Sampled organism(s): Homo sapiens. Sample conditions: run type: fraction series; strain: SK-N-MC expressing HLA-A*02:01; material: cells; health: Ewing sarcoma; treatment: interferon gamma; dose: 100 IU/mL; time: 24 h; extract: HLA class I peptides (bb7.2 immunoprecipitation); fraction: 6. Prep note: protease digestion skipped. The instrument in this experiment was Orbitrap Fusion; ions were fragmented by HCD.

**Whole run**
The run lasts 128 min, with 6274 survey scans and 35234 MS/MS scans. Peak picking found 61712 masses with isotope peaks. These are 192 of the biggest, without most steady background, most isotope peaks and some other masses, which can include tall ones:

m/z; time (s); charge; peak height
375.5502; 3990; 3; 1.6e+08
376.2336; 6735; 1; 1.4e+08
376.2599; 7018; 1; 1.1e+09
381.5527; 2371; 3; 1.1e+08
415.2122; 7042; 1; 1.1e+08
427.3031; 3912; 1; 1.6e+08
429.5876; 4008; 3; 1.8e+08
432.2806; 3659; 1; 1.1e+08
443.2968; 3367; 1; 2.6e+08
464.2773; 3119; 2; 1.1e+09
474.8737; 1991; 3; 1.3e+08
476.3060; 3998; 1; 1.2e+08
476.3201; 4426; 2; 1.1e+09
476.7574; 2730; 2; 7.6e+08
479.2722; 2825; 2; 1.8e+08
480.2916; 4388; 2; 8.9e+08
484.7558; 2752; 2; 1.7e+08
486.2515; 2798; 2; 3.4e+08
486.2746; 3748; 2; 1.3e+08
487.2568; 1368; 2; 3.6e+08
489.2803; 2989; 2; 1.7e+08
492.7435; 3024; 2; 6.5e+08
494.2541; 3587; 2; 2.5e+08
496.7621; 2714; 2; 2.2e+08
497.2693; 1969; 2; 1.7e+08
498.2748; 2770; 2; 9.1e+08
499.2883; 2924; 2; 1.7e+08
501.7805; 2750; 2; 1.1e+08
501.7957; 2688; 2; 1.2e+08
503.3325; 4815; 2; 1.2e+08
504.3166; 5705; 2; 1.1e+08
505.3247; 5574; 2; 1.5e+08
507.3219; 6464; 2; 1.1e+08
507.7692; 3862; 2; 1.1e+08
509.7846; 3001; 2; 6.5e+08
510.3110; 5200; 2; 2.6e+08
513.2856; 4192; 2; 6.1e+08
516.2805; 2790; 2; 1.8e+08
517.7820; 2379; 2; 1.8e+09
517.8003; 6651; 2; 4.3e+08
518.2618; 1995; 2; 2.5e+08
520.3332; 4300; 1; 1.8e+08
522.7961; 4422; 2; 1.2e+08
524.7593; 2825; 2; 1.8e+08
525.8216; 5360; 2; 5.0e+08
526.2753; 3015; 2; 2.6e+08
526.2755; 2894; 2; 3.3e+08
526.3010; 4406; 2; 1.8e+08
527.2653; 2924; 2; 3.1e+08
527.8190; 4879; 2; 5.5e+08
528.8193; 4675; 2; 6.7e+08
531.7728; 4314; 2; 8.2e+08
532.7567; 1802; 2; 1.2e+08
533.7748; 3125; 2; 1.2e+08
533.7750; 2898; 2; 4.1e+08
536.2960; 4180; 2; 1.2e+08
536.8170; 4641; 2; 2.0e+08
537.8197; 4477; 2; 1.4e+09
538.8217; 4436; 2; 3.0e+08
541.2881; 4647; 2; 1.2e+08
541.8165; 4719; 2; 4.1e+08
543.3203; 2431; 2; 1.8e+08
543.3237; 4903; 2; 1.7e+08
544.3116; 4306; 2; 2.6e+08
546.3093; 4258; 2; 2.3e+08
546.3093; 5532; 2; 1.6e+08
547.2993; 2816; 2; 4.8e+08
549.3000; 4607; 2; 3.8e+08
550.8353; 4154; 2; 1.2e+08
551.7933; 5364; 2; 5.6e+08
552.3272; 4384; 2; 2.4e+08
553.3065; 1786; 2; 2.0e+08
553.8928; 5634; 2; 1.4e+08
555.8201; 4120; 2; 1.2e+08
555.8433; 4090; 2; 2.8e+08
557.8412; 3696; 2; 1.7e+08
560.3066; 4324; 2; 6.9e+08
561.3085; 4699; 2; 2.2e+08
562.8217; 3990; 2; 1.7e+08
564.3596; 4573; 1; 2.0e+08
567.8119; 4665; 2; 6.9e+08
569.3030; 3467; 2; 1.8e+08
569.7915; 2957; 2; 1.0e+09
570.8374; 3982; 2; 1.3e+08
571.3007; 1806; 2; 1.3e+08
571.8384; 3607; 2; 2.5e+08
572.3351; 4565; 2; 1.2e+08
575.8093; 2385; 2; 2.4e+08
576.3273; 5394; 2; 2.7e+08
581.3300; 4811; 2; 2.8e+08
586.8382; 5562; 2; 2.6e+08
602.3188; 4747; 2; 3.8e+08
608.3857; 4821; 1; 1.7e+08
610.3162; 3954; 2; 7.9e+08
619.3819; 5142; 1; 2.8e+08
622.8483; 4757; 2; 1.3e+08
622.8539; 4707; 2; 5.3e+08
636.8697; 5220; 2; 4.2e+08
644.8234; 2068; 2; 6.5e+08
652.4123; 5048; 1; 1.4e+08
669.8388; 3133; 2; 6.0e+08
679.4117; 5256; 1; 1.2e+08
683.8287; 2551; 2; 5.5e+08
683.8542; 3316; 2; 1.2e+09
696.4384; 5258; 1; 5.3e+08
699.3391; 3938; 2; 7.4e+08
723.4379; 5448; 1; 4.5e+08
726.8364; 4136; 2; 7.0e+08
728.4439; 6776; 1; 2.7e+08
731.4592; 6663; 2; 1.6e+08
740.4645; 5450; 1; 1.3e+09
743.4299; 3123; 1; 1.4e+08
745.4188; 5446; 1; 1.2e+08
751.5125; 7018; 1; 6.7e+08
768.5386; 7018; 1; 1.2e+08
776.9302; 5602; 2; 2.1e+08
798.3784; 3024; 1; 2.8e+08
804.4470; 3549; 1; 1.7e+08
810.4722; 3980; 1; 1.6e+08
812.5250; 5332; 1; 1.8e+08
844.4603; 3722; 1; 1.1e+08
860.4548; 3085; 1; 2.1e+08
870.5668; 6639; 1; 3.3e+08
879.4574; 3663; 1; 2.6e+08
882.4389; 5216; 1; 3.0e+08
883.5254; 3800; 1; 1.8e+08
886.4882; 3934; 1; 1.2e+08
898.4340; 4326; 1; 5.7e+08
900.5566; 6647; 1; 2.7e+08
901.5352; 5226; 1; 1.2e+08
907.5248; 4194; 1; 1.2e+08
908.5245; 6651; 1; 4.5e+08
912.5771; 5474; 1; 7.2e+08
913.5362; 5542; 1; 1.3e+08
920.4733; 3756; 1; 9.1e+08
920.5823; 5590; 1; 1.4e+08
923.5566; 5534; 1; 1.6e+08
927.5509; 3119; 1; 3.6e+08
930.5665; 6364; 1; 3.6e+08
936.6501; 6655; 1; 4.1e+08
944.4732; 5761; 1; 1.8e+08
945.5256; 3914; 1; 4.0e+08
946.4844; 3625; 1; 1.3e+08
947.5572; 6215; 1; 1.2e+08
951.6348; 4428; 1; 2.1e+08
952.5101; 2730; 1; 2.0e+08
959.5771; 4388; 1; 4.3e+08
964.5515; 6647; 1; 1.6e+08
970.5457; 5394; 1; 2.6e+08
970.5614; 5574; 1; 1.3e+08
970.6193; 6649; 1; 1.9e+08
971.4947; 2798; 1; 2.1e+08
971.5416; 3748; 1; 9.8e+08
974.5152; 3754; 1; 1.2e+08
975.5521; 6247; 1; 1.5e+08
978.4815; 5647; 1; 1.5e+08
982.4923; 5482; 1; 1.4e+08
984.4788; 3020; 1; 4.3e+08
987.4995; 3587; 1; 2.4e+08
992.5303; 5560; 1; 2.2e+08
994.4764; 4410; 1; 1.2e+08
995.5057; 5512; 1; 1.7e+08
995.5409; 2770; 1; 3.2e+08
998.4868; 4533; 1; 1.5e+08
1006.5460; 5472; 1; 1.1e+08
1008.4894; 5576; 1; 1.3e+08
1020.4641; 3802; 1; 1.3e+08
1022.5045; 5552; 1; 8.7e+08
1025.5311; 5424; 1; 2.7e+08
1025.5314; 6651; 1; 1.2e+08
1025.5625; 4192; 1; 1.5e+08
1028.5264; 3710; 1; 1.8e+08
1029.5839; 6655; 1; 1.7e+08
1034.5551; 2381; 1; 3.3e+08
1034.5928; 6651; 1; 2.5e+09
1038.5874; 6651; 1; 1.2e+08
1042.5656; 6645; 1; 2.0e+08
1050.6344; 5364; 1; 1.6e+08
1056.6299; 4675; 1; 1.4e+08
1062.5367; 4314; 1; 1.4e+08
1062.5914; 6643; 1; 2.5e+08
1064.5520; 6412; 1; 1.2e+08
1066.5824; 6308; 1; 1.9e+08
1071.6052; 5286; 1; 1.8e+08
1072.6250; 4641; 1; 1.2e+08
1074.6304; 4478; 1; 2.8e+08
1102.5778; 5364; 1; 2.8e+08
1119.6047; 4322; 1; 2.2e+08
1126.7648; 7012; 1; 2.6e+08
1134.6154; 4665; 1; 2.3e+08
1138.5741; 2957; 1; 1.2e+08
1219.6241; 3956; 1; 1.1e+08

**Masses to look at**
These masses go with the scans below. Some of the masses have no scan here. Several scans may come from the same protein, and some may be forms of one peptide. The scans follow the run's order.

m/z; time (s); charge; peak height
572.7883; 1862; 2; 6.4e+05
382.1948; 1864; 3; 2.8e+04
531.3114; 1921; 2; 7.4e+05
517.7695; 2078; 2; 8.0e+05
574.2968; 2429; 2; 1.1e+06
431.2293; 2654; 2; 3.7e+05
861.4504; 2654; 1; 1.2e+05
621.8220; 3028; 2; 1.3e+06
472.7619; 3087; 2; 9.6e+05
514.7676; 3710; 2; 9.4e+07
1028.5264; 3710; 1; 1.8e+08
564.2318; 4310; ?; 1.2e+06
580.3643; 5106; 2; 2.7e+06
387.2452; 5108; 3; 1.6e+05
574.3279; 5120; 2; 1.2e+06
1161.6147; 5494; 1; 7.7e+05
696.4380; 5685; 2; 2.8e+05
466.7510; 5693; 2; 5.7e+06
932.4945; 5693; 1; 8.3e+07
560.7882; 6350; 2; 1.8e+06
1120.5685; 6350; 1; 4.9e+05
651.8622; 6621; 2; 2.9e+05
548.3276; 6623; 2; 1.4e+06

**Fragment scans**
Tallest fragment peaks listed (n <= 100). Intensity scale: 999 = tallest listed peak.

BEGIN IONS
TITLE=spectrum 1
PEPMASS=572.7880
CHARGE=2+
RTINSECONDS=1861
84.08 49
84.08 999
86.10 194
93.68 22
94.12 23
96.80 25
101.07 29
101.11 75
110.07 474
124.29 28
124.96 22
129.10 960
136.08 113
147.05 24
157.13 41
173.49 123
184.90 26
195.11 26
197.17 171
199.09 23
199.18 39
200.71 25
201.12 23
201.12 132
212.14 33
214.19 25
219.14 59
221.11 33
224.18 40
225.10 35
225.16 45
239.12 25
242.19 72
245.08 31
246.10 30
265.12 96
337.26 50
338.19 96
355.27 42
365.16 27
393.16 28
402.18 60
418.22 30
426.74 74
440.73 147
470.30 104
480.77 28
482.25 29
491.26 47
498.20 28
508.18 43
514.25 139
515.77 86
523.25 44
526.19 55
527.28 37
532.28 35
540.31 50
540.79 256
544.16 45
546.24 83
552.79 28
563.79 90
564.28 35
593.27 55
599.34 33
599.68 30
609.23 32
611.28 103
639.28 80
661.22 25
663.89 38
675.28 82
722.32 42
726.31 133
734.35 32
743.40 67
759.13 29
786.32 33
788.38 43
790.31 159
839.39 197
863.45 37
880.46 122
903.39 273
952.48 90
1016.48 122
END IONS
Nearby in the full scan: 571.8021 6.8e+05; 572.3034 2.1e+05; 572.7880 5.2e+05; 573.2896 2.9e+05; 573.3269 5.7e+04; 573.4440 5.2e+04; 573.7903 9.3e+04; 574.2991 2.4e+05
Peptide candidates:
1) KLIDEGSHM(ox)V	confident, 99%
Assignments: {"84.08": "imm. K-NH3", "86.10": "imm. L/I", "101.11": "a1", "110.07": "imm. H", "201.12": "y2-CH4SO", "214.19": "a2", "224.18": "b2-H2O", "225.16": "b2-NH3", "242.19": "b2", "265.12": "y2", "337.26": "b3-H2O", "338.19": "y3-CH4SO", "355.27": "b3", "402.18": "y3", "440.73": "b8²⁺", "470.30": "b4", "514.25": "b9²⁺", "540.79": "parent-CH4SO²⁺", "546.24": "y5", "563.79": "parent-H2O²⁺", "564.28": "parent-NH3²⁺", "611.28": "y6-CH4SO", "675.28": "y6", "726.31": "y7-CH4SO", "743.40": "b7", "790.31": "y7", "839.39": "y8-CH4SO", "880.46": "b8", "903.39": "y8", "952.48": "y9-CH4SO", "1016.48": "y9"}

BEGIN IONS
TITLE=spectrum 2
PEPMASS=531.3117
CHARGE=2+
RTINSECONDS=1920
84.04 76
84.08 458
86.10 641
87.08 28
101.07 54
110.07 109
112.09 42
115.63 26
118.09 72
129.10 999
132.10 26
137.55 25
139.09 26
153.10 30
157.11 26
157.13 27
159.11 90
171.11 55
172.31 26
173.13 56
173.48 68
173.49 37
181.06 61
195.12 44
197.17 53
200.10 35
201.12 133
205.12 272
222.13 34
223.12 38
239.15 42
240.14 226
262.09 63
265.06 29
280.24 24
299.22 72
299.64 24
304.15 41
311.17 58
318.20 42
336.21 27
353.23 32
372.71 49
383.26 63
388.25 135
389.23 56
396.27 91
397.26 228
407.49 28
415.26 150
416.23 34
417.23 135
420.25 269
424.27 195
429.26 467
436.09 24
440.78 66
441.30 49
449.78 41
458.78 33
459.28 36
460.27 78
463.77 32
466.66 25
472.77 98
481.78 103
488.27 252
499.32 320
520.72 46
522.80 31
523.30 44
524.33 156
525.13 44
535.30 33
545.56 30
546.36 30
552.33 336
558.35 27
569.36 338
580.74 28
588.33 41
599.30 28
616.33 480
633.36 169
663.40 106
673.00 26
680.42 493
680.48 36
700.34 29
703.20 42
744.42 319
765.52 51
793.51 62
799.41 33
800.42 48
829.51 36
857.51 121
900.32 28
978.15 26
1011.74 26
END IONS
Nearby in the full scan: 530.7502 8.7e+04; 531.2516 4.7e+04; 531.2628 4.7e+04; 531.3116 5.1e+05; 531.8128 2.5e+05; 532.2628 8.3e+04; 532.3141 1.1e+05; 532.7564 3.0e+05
Peptide candidates:
1) RM(ox)IAQKISV	confident, 99%
Assignments: {"84.04": "imm. Q-NH3", "84.08": "imm. K-NH3", "86.10": "imm. L/I", "101.07": "imm. Q", "112.09": "imm. R-NH3", "118.09": "y1", "205.12": "y2", "304.15": "b2", "318.20": "y3", "353.23": "b3-CH4SO", "372.71": "b6²⁺", "389.23": "a3", "417.23": "b3", "420.25": "b7-H2O²⁺", "424.27": "b4-CH4SO", "429.26": "b7²⁺", "460.27": "a4", "463.77": "b8-H2O²⁺", "472.77": "b8²⁺", "488.27": "b4", "499.32": "parent-CH4SO²⁺", "522.80": "parent-NH3²⁺", "552.33": "b5-CH4SO", "588.33": "a5", "599.30": "b5-NH3", "616.33": "b5", "680.42": "b6-CH4SO", "744.42": "b6", "793.51": "b7-CH4SO", "829.51": "a7", "857.51": "b7"}

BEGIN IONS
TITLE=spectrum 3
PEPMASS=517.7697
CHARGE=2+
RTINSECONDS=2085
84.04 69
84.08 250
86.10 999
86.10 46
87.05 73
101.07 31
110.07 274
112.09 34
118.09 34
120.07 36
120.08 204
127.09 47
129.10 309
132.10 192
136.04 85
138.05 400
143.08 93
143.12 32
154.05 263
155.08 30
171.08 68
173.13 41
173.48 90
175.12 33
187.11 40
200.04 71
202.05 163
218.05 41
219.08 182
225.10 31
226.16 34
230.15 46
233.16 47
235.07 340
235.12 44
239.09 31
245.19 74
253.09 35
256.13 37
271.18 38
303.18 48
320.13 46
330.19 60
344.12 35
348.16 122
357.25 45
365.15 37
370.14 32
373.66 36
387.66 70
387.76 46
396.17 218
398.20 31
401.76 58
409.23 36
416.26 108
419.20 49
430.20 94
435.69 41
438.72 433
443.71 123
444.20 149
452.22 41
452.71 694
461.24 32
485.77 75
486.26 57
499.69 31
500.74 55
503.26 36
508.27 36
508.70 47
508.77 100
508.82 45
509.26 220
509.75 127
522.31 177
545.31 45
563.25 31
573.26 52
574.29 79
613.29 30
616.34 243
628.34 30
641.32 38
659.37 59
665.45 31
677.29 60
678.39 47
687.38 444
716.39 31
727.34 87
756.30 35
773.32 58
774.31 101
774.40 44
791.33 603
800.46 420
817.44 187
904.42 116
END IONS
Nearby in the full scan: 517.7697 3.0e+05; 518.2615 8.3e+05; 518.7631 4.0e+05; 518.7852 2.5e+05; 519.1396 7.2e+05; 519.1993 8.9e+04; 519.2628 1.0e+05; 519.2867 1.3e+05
Peptide candidates:
1) SM(ox)IAAEQRL	confident, 99%
Assignments: {"84.04": "imm. E-H2O", "86.10": "imm. L/I", "101.07": "imm. Q", "112.09": "imm. R-NH3", "132.10": "y1", "171.08": "b2-CH4SO", "235.07": "b2", "271.18": "y2-NH3", "348.16": "b3", "416.26": "y3", "419.20": "b4", "443.71": "b8-NH3²⁺", "452.22": "b8²⁺", "485.77": "parent-CH4SO²⁺", "508.77": "parent-H2O²⁺", "509.26": "parent-NH3²⁺", "545.31": "y4", "616.34": "y5", "687.38": "y6", "800.46": "y7"}
Probable co-eluting peptide: AM(ox)TKDNNLL, 2+, precursor 518.26. Ions: b2 219.08, y2 245.19, b3 320.13, b5 563.25, b6 677.29, y6 716.39, b7 791.33, y7 817.44, b8 904.42

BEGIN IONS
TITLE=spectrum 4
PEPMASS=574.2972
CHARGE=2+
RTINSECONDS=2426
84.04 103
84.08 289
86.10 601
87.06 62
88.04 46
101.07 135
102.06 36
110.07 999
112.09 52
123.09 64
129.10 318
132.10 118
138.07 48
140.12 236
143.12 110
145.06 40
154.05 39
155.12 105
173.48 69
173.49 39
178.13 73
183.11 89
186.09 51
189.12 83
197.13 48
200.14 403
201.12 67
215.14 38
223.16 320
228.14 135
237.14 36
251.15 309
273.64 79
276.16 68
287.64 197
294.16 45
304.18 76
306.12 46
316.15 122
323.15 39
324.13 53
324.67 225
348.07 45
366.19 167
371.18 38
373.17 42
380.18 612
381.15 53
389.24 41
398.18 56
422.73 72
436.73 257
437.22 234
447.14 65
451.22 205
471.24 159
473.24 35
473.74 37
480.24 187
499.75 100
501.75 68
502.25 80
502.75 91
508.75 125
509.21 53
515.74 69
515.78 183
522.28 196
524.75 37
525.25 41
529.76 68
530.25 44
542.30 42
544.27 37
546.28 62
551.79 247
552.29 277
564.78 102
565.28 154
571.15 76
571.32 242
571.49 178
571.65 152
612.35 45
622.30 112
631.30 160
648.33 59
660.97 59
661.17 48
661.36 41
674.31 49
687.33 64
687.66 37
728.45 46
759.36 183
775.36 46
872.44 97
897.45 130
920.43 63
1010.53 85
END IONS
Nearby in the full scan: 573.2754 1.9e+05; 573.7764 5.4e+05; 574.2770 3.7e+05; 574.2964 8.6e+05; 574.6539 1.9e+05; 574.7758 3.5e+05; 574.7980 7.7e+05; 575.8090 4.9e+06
Peptide candidates:
1) HLADHGQLSGI	confident, 99%
Assignments: {"84.04": "imm. Q-NH3", "86.10": "imm. L/I", "88.04": "imm. D", "101.07": "imm. Q", "110.07": "imm. H", "132.10": "y1", "145.06": "int. SG", "183.11": "int. LS-H2O", "186.09": "int. GQ", "189.12": "y2", "201.12": "int. LS", "223.16": "a2", "251.15": "b2", "276.16": "y3", "287.64": "b5²⁺", "304.18": "b3-H2O", "316.15": "b6²⁺", "323.15": "int. HGQ", "324.13": "int. ADH", "371.18": "b7-H2O²⁺", "380.18": "b7²⁺", "381.15": "int. ADHG", "389.24": "y4", "436.73": "b8²⁺", "437.22": "b4", "471.24": "b9-H2O²⁺", "480.24": "b9²⁺", "499.75": "b10-H2O²⁺", "508.75": "b10²⁺", "631.30": "b6", "759.36": "b7", "872.44": "b8", "897.45": "y9", "1010.53": "y10"}

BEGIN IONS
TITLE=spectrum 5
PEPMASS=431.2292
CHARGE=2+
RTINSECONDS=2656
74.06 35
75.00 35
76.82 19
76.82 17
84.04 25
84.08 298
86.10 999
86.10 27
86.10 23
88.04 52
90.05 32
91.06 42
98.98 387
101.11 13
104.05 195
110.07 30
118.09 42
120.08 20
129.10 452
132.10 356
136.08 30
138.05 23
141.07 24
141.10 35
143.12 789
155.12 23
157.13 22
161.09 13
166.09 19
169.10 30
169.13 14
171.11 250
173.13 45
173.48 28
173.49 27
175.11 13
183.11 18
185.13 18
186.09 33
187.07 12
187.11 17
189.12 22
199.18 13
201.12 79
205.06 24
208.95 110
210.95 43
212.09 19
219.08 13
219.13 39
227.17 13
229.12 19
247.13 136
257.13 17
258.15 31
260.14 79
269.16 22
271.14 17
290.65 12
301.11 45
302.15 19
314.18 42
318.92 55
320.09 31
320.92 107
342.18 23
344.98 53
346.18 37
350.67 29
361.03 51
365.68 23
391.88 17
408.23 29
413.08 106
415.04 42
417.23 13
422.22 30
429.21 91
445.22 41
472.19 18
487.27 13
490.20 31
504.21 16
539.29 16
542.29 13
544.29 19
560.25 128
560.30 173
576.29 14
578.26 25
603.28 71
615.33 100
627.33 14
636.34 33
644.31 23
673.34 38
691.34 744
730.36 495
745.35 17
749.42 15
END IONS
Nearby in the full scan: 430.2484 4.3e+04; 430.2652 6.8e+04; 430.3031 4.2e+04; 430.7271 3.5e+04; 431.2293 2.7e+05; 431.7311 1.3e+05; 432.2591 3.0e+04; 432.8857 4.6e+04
Peptide candidates:
1) GLMKGGADL	confident, 99%
Assignments: {"84.08": "imm. K-NH3", "86.10": "imm. L/I", "88.04": "imm. D", "101.11": "imm. K", "104.05": "imm. M", "132.10": "y1", "143.12": "a2", "171.11": "b2", "186.09": "int. GGA", "187.07": "int. AD", "229.12": "y2-H2O", "247.13": "y2", "260.14": "int. MK", "301.11": "int. GGAD", "302.15": "b3", "314.18": "int. KGGA", "346.18": "y7²⁺", "365.68": "b8²⁺", "422.22": "parent-H2O²⁺", "487.27": "b5", "542.29": "y6-H2O", "544.29": "b6", "560.30": "y6", "615.33": "b7", "673.34": "y7-H2O", "691.34": "y7", "730.36": "b8"}

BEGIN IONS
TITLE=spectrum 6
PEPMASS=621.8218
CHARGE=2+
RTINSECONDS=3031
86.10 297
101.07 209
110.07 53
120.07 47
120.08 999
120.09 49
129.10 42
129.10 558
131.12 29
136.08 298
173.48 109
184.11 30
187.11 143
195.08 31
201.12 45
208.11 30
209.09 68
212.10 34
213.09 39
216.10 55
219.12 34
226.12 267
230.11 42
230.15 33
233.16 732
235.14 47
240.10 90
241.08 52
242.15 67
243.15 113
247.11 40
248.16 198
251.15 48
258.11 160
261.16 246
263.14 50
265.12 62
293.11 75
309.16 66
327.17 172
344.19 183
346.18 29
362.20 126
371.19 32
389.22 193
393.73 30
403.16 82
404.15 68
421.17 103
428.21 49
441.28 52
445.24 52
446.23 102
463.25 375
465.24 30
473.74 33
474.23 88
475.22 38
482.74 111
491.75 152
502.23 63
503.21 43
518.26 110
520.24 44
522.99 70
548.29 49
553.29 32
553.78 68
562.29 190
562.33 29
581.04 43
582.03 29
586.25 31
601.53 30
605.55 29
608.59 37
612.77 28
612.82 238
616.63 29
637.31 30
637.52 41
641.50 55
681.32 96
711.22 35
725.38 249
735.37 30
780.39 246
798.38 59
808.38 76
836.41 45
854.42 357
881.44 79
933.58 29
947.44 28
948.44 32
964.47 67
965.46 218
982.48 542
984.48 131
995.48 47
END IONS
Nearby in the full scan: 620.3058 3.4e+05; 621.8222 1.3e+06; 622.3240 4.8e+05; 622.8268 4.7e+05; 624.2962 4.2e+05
Peptide candidates:
1) FLQEYVTNKT	confident, 99%
Assignments: {"86.10": "imm. L/I", "101.07": "imm. Q", "120.07": "y1", "120.08": "imm. F", "136.08": "imm. Y", "201.12": "int. VT", "216.10": "int. TN", "230.11": "int. QE-CO", "230.15": "y2-H2O", "233.16": "a2", "235.14": "int. YV-CO", "240.10": "int. QE-H2O", "242.15": "int. LQ", "243.15": "int. NK", "248.16": "y2", "258.11": "int. QE", "261.16": "b2", "263.14": "int. YV", "265.12": "int. EY-CO", "293.11": "int. EY", "344.19": "y3-H2O", "362.20": "y3", "371.19": "int. LQE", "389.22": "b3", "403.16": "int. QEY-H2O", "421.17": "int. QEY", "445.24": "y4-H2O", "446.23": "y4-NH3", "463.25": "y4", "482.74": "y8-H2O²⁺", "491.75": "y8²⁺", "518.26": "b4", "520.24": "int. QEYV", "548.29": "y9²⁺", "553.29": "b9-H2O²⁺", "553.78": "b9-NH3²⁺", "562.29": "b9²⁺", "612.82": "parent-H2O²⁺", "681.32": "b5", "725.38": "y6", "780.39": "b6", "836.41": "y7-H2O", "854.42": "y7", "881.44": "b7", "964.47": "y8-H2O", "965.46": "y8-NH3", "982.48": "y8", "995.48": "b8"}

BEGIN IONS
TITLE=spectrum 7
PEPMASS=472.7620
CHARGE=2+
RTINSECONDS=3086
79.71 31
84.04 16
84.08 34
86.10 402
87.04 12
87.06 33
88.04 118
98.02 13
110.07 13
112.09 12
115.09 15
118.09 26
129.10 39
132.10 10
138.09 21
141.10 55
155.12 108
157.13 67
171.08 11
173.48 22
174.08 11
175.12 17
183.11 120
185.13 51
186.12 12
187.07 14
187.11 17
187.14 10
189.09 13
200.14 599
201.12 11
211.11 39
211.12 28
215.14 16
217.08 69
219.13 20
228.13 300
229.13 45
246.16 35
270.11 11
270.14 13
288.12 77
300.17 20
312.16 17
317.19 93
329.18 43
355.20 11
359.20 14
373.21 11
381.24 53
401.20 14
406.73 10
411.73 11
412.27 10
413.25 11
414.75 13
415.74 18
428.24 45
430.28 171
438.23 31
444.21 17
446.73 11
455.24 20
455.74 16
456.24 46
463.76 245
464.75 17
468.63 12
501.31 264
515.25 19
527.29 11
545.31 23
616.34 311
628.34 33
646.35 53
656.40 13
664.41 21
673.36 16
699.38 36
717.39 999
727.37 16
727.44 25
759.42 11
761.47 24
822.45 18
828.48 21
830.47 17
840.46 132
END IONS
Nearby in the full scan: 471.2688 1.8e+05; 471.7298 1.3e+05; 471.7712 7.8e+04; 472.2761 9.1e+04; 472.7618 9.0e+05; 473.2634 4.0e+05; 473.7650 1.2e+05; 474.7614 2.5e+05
Peptide candidates:
1) NLTDAIARA	confident, 99%
Assignments: {"86.10": "imm. L/I", "87.06": "a1", "88.04": "imm. D", "112.09": "imm. R-NH3", "157.13": "int. AI-CO", "185.13": "int. AI", "187.07": "int. DA", "187.14": "int. LT-CO", "189.09": "int. TD-CO", "200.14": "a2", "211.11": "b2-NH3", "215.14": "int. LT", "217.08": "int. TD", "228.13": "b2", "229.13": "y2-NH3", "246.16": "y2", "270.11": "int. TDA-H2O", "288.12": "int. TDA", "300.17": "y3-NH3", "312.16": "b3-NH3", "317.19": "y3", "329.18": "b3", "359.20": "y7²⁺", "401.20": "int. LTDA", "406.73": "y8-H2O²⁺", "412.27": "y4-H2O", "413.25": "y4-NH3", "415.74": "y8²⁺", "428.24": "b8²⁺", "430.28": "y4", "444.21": "b4", "463.76": "parent-H2O²⁺", "501.31": "y5", "515.25": "b5", "616.34": "y6", "628.34": "b6", "717.39": "y7", "830.47": "y8"}

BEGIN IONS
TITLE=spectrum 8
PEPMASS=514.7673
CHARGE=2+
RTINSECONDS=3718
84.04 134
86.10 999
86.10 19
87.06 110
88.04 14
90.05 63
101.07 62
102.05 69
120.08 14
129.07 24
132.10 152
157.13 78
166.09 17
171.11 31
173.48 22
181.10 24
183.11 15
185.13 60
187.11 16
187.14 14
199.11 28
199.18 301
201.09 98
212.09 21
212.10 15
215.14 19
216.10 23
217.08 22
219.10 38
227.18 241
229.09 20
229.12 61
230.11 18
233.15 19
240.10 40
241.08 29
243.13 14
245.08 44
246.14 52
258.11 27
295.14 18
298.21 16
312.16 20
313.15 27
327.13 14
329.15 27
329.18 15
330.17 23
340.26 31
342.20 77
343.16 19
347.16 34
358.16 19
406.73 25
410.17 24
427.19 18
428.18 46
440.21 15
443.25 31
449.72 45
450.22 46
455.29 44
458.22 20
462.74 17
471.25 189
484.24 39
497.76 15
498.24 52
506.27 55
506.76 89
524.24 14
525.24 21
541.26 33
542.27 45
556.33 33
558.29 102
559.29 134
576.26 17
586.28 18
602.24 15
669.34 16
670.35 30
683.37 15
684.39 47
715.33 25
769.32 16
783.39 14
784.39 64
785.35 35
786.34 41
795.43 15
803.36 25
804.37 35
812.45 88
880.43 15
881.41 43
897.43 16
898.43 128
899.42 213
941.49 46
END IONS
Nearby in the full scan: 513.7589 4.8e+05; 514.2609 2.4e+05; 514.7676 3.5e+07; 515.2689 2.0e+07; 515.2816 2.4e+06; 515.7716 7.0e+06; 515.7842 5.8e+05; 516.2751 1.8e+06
Peptide candidates:
1) ILDEPTNNL	probable, 85%
Assignments: {"84.04": "imm. E-H2O", "86.10": "imm. L/I", "87.06": "imm. N", "88.04": "imm. D", "102.05": "imm. E", "132.10": "y1", "171.11": "int. PT-CO", "181.10": "int. PT-H2O", "199.11": "int. PT", "199.18": "a2", "216.10": "int. TN", "217.08": "int. DE-CO", "227.18": "b2", "229.09": "int. NN", "229.12": "y2-NH3", "245.08": "int. DE", "246.14": "y2", "295.14": "int. PTN-H2O", "313.15": "int. PTN", "342.20": "b3", "343.16": "y3-NH3", "358.16": "int. LDE", "427.19": "int. PTNN", "443.25": "a4", "471.25": "b4", "541.26": "y5-NH3", "558.29": "y5", "669.34": "b6", "783.39": "b7", "897.43": "b8"}

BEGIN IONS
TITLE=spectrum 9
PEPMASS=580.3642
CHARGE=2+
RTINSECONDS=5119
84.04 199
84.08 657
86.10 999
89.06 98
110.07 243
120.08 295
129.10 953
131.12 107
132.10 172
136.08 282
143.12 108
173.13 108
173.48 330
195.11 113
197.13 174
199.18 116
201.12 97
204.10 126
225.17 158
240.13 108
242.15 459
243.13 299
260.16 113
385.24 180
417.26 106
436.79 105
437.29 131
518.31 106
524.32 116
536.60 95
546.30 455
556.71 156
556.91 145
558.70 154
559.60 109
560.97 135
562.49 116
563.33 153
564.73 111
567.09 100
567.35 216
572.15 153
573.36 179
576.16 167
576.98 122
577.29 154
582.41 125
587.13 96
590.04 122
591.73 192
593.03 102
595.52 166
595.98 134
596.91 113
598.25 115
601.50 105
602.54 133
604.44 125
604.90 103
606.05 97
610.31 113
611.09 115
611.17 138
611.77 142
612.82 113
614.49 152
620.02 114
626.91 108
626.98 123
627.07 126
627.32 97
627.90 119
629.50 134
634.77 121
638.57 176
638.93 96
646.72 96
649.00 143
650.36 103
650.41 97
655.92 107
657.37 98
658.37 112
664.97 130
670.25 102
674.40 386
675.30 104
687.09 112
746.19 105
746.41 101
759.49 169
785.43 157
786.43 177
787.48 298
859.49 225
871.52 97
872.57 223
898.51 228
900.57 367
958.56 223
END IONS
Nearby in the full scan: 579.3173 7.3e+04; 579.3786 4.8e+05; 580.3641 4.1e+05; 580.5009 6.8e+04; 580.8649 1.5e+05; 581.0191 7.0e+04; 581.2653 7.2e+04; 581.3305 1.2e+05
Peptide candidates:
1) RLFEKLLQL	confident, 99%
Assignments: {"84.04": "imm. E-H2O", "84.08": "imm. K-NH3", "86.10": "imm. L/I", "120.08": "imm. F", "132.10": "y1", "242.15": "y2-H2O", "243.13": "y2-NH3", "260.16": "y2", "385.24": "b6-H2O²⁺", "417.26": "b3", "518.31": "a4", "546.30": "b4", "657.37": "b5-NH3", "674.40": "b5", "759.49": "a6", "787.48": "b6", "872.57": "a7", "900.57": "b7"}

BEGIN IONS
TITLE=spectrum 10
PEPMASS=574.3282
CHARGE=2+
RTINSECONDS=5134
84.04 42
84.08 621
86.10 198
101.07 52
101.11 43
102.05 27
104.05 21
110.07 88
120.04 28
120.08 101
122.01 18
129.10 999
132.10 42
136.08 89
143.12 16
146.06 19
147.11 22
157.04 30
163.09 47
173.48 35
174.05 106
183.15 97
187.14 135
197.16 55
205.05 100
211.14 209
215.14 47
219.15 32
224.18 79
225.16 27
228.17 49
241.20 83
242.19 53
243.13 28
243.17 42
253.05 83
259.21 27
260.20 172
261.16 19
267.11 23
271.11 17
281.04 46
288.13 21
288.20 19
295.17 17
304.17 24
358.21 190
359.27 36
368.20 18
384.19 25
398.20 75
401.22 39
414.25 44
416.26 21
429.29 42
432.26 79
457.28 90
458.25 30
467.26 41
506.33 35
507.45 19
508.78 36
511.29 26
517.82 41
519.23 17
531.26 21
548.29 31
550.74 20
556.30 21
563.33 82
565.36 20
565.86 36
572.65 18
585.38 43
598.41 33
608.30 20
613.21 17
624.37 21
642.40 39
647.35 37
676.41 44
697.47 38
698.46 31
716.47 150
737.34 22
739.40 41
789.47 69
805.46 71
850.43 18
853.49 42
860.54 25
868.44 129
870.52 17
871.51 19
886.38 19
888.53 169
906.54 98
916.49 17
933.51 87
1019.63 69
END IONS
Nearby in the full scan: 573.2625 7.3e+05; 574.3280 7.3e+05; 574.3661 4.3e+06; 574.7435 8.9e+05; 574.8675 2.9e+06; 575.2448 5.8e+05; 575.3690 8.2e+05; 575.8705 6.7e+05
Peptide candidates:
1) TLQEIFQRL	probable, 90%
Assignments: {"84.04": "imm. E-H2O", "86.10": "imm. L/I", "101.07": "imm. Q", "102.05": "imm. E", "120.08": "imm. F", "132.10": "y1", "187.14": "a2", "215.14": "b2", "288.20": "y2", "416.26": "y3", "458.25": "y7-H2O²⁺", "467.26": "y7²⁺", "508.78": "b8²⁺", "563.33": "y4", "676.41": "y5", "805.46": "y6", "916.49": "y7-NH3", "933.51": "y7"}

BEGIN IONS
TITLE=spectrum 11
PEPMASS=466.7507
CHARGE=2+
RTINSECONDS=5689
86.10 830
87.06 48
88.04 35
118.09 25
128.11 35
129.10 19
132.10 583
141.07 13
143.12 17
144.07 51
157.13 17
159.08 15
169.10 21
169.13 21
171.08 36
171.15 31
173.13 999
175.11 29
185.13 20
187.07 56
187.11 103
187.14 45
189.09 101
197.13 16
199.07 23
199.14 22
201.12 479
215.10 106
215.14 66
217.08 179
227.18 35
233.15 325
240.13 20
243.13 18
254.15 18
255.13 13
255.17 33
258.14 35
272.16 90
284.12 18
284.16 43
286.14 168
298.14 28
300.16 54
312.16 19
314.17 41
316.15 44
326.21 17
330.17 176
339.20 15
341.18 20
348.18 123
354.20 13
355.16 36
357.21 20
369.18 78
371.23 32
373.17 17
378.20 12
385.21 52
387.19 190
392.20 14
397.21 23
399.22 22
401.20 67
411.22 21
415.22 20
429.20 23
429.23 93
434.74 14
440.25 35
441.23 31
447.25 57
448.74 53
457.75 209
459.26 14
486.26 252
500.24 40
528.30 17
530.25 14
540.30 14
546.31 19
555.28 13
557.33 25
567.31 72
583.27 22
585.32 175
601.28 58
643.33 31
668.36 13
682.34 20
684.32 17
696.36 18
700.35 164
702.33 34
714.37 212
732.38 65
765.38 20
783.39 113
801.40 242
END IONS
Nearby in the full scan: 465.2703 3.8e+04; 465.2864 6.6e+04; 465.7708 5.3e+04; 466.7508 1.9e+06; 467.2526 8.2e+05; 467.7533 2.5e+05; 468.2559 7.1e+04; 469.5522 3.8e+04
Peptide candidates:
1) SLADVVDTL	confident, 99%
Assignments: {"86.10": "imm. L/I", "88.04": "imm. D", "132.10": "y1", "157.13": "int. LA-CO", "159.08": "int. AD-CO", "171.15": "int. VV-CO", "173.13": "a2", "185.13": "int. LA", "187.07": "int. AD", "187.11": "int. DV-CO", "189.09": "int. DT-CO", "199.07": "int. DT-H2O", "199.14": "int. VV", "201.12": "b2", "215.10": "int. DV", "215.14": "y2-H2O", "217.08": "int. DT", "233.15": "y2", "254.15": "b3-H2O", "272.16": "b3", "286.14": "int. ADV", "298.14": "int. VDT-H2O", "300.16": "int. LAD", "314.17": "int. DVV", "316.15": "int. VDT", "330.17": "y3-H2O", "348.18": "y3", "369.18": "b4-H2O", "385.21": "int. ADVV", "387.19": "b4", "399.22": "int. LADV", "415.22": "int. VVDT", "429.20": "int. DVVD", "429.23": "y4-H2O", "447.25": "y4", "457.75": "parent-H2O²⁺", "486.26": "b5", "528.30": "y5-H2O", "546.31": "y5", "557.33": "a6", "567.31": "b6-H2O", "585.32": "b6", "643.33": "y6-H2O", "682.34": "b7-H2O", "700.35": "b7", "714.37": "y7-H2O", "732.38": "y7", "783.39": "b8-H2O", "801.40": "b8"}

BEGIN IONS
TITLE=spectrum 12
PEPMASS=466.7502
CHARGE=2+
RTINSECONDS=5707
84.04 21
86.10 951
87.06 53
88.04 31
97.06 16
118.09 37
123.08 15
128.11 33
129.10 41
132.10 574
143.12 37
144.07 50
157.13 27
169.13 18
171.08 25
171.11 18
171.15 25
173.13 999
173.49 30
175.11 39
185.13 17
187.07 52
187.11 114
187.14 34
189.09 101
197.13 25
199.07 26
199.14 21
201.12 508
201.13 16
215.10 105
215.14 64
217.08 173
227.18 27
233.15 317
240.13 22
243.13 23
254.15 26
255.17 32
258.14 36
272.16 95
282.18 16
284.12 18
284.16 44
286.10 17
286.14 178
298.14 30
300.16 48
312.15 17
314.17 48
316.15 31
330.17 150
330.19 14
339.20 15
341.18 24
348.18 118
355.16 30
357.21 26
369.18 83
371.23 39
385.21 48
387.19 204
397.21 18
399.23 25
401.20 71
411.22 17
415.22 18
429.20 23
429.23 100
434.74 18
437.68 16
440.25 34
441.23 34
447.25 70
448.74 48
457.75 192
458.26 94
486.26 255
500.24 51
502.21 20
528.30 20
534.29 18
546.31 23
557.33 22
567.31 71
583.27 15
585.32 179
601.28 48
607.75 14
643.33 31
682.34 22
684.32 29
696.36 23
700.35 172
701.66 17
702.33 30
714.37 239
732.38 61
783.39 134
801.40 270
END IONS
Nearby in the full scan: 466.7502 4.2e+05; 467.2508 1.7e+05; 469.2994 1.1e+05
The same precursor as scan 11 and at about the same time. Recurring here: scan 11's b7, b8, y1, y2, y3, y4, y5 and y7.
Peptide candidates:
1) SLADVVDTL	confident, 99%
Assignments: {"86.10": "imm. L/I", "88.04": "imm. D", "132.10": "y1", "157.13": "int. LA-CO", "171.15": "int. VV-CO", "173.13": "a2", "185.13": "int. LA", "187.07": "int. AD", "187.11": "int. DV-CO", "189.09": "int. DT-CO", "199.07": "int. DT-H2O", "199.14": "int. VV", "201.12": "b2", "215.10": "int. DV", "215.14": "y2-H2O", "217.08": "int. DT", "233.15": "y2", "254.15": "b3-H2O", "272.16": "b3", "286.14": "int. ADV", "298.14": "int. VDT-H2O", "300.16": "int. LAD", "314.17": "int. DVV", "316.15": "int. VDT", "330.17": "y3-H2O", "348.18": "y3", "369.18": "b4-H2O", "385.21": "int. ADVV", "387.19": "b4", "399.23": "int. LADV", "415.22": "int. VVDT", "429.20": "int. DVVD", "429.23": "y4-H2O", "447.25": "y4", "457.75": "parent-H2O²⁺", "486.26": "b5", "528.30": "y5-H2O", "546.31": "y5", "557.33": "a6", "567.31": "b6-H2O", "585.32": "b6", "643.33": "y6-H2O", "682.34": "b7-H2O", "700.35": "b7", "714.37": "y7-H2O", "732.38": "y7", "783.39": "b8-H2O", "801.40": "b8"}

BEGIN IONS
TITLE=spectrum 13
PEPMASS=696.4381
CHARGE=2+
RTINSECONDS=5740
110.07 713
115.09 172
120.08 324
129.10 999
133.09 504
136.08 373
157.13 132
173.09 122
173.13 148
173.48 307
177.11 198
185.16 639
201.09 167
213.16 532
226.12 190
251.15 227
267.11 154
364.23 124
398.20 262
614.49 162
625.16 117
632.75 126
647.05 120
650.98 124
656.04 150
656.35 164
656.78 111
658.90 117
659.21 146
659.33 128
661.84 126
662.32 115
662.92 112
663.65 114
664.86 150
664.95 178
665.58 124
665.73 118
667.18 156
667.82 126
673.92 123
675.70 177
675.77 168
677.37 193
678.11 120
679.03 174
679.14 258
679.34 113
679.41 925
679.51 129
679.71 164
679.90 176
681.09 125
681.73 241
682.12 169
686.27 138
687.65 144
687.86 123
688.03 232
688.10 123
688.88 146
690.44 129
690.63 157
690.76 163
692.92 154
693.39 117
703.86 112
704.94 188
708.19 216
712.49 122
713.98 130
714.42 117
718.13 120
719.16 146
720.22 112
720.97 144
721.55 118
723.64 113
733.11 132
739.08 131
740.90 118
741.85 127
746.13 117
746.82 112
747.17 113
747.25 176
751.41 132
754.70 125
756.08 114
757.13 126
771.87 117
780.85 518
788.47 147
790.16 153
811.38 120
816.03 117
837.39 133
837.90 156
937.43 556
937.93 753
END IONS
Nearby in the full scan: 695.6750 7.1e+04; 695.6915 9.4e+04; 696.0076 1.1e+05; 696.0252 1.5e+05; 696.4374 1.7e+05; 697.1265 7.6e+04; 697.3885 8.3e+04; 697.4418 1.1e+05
Peptide candidates: not identified

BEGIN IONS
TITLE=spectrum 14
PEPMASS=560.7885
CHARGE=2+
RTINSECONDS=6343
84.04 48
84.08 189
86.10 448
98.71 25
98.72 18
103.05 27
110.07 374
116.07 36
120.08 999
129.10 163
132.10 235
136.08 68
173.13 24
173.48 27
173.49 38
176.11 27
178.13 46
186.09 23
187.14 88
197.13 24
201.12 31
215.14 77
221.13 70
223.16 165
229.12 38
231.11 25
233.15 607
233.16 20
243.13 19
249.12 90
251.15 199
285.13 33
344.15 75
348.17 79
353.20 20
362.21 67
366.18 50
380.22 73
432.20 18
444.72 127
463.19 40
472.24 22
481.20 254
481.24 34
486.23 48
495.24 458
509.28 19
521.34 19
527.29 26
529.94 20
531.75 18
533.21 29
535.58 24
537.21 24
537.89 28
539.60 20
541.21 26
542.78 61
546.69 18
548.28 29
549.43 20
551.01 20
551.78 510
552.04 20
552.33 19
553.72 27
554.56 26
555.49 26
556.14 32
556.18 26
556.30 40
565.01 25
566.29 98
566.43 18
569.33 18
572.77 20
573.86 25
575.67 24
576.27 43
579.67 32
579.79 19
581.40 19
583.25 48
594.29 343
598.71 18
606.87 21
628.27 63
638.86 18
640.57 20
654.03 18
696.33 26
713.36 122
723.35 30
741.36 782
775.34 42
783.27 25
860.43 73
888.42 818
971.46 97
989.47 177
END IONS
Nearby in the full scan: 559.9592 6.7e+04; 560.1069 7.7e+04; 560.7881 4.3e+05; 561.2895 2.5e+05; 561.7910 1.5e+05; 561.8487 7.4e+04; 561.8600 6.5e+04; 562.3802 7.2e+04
Peptide candidates:
1) HLDDLFFTL	confident, 99%
Assignments: {"86.10": "imm. L/I", "110.07": "imm. H", "120.08": "imm. F", "132.10": "y1", "201.12": "int. LD-CO", "215.14": "y2-H2O", "221.13": "int. FT-CO", "223.16": "a2", "229.12": "int. LD", "231.11": "int. FT-H2O", "233.15": "y2", "249.12": "int. FT", "251.15": "b2", "344.15": "int. LDD", "348.17": "b3-H2O", "362.21": "y3-H2O", "366.18": "b3", "380.22": "y3", "444.72": "b7²⁺", "463.19": "b4-H2O", "481.20": "b4", "486.23": "b8-H2O²⁺", "495.24": "b8²⁺", "509.28": "y4-H2O", "527.29": "y4", "551.78": "parent-H2O²⁺", "566.29": "a5", "576.27": "b5-H2O", "594.29": "b5", "713.36": "a6", "723.35": "b6-H2O", "741.36": "b6", "860.43": "a7", "888.42": "b7", "971.46": "b8-H2O", "989.47": "b8"}

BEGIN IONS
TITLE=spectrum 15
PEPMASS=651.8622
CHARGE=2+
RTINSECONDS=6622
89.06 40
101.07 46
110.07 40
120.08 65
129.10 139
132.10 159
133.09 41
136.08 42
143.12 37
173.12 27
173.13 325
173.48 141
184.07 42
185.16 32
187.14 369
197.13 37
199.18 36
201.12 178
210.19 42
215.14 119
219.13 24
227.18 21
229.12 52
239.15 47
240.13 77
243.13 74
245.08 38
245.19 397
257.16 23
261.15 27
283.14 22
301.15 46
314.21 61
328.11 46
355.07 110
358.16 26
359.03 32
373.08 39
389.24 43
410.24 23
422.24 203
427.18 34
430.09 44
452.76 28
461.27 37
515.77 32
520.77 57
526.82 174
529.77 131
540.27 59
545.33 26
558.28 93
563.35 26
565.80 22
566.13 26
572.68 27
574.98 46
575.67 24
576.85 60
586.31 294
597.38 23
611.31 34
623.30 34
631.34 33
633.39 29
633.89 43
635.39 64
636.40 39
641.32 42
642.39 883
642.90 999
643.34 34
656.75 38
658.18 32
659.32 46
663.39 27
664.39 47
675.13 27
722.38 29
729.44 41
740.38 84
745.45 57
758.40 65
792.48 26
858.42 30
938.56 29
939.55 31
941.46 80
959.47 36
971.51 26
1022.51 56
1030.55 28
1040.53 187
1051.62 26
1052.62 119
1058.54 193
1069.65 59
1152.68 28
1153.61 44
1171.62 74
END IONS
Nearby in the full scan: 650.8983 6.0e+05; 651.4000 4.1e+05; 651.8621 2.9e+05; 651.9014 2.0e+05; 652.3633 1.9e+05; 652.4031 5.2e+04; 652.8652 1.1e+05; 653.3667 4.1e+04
Peptide candidates:
1) SILDETVNSVLL	confident, 99%
Assignments: {"132.10": "y1", "173.13": "a2", "201.12": "b2", "227.18": "y2-H2O", "245.19": "y2", "283.14": "int. VNS-H2O", "301.15": "int. VNS", "314.21": "b3", "540.27": "b5-H2O", "545.33": "y5", "558.28": "b5", "641.32": "b6-H2O", "643.34": "parent-NH3²⁺", "659.32": "b6", "740.38": "b7-H2O", "745.45": "y7", "758.40": "b7", "941.46": "b9-H2O", "959.47": "b9", "971.51": "y9-H2O", "1030.55": "a10", "1040.53": "b10-H2O", "1058.54": "b10", "1153.61": "b11-H2O", "1171.62": "b11"}

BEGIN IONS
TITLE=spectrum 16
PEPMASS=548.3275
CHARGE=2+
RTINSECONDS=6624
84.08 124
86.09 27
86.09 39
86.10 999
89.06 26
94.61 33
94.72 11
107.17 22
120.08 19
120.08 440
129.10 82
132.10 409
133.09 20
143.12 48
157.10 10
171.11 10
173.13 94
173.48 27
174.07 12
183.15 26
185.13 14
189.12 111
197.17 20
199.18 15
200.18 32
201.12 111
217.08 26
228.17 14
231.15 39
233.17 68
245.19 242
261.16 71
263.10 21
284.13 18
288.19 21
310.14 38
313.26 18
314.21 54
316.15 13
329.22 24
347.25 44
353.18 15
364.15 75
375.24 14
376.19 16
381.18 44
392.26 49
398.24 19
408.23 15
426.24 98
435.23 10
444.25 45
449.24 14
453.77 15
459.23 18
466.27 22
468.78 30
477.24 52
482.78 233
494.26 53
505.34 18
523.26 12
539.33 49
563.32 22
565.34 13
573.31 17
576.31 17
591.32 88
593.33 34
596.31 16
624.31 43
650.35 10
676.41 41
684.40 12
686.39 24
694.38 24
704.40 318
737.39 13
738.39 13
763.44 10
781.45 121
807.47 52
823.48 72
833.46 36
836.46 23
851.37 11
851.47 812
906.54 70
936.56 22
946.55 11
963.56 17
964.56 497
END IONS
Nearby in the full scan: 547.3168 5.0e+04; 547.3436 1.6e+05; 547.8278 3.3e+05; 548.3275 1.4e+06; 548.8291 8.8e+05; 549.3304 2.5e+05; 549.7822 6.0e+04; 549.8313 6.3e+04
Peptide candidates:
1) KVTDFLFLL	confident, 99%
Assignments: {"84.08": "imm. K-NH3", "86.10": "imm. L/I", "120.08": "imm. F", "132.10": "y1", "200.18": "a2", "217.08": "int. TD", "228.17": "b2", "233.17": "int. FL-CO", "245.19": "y2", "261.16": "int. FL", "263.10": "int. DF", "316.15": "int. VTD", "329.22": "b3", "364.15": "int. TDF", "376.19": "int. DFL", "392.26": "y3", "408.23": "int. FLF", "426.24": "b7²⁺", "444.25": "b4", "477.24": "int. TDFL", "482.78": "b8²⁺", "505.34": "y4", "523.26": "int. DFLF", "539.33": "parent-H2O²⁺", "563.32": "a5", "573.31": "b5-H2O", "591.32": "b5", "676.41": "a6", "686.39": "b6-H2O", "704.40": "b6", "823.48": "a7", "833.46": "b7-H2O", "851.47": "b7", "936.56": "a8", "946.55": "b8-H2O", "964.56": "b8"}
Probable co-eluting peptide: SLLPPDALVGL, 2+, precursor 547.83. Ions: y2 189.12, b2 201.12, y3 288.19, b3 314.21, y7 684.40, b7 694.38, y8 781.45, b8 807.47, b9 906.54, b10 963.56

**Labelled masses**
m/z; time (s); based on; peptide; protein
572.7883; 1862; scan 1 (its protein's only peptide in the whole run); KLIDEGSHM(ox)V; ABHD8 (rests on one peptide)
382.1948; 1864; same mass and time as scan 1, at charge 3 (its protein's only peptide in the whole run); KLIDEGSHM(ox)V; ABHD8 (rests on one peptide)
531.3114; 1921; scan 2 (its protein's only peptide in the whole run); RM(ox)IAQKISV; TMEM165 (rests on one peptide)
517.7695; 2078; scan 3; SM(ox)IAAEQRL; TAF1
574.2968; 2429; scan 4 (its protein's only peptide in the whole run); HLADHGQLSGI; MRPS14 (rests on one peptide)
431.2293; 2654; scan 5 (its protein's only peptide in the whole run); GLMKGGADL; APMAP (rests on one peptide)
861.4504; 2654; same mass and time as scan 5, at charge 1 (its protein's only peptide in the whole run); GLMKGGADL; APMAP (rests on one peptide)
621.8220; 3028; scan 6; FLQEYVTNKT; AKAP8L
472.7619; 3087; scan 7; NLTDAIARA; EDC4
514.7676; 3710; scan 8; ILDEPTNNL; ABCF1
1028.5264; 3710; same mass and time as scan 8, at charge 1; ILDEPTNNL; ABCF1
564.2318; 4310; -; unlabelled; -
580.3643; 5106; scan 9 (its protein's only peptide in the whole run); RLFEKLLQL; PLD5 (rests on one peptide)
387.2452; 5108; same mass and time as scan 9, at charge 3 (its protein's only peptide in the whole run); RLFEKLLQL; PLD5 (rests on one peptide)
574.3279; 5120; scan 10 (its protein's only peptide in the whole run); TLQEIFQRL; JOSD1 (rests on one peptide)
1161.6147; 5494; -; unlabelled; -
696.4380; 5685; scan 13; unlabelled; -
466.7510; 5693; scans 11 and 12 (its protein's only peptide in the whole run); SLADVVDTL; SOX6 (or a close relative) (rests on one peptide)
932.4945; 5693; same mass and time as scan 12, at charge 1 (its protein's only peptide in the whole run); SLADVVDTL; SOX6 (or a close relative) (rests on one peptide)
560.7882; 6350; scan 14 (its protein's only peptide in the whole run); HLDDLFFTL; NPHP4 (rests on one peptide)
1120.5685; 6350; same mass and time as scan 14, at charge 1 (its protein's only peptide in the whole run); HLDDLFFTL; NPHP4 (rests on one peptide)
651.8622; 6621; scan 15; SILDETVNSVLL; RANBP6
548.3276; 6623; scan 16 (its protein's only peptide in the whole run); KVTDFLFLL; SLC44A2 (rests on one peptide)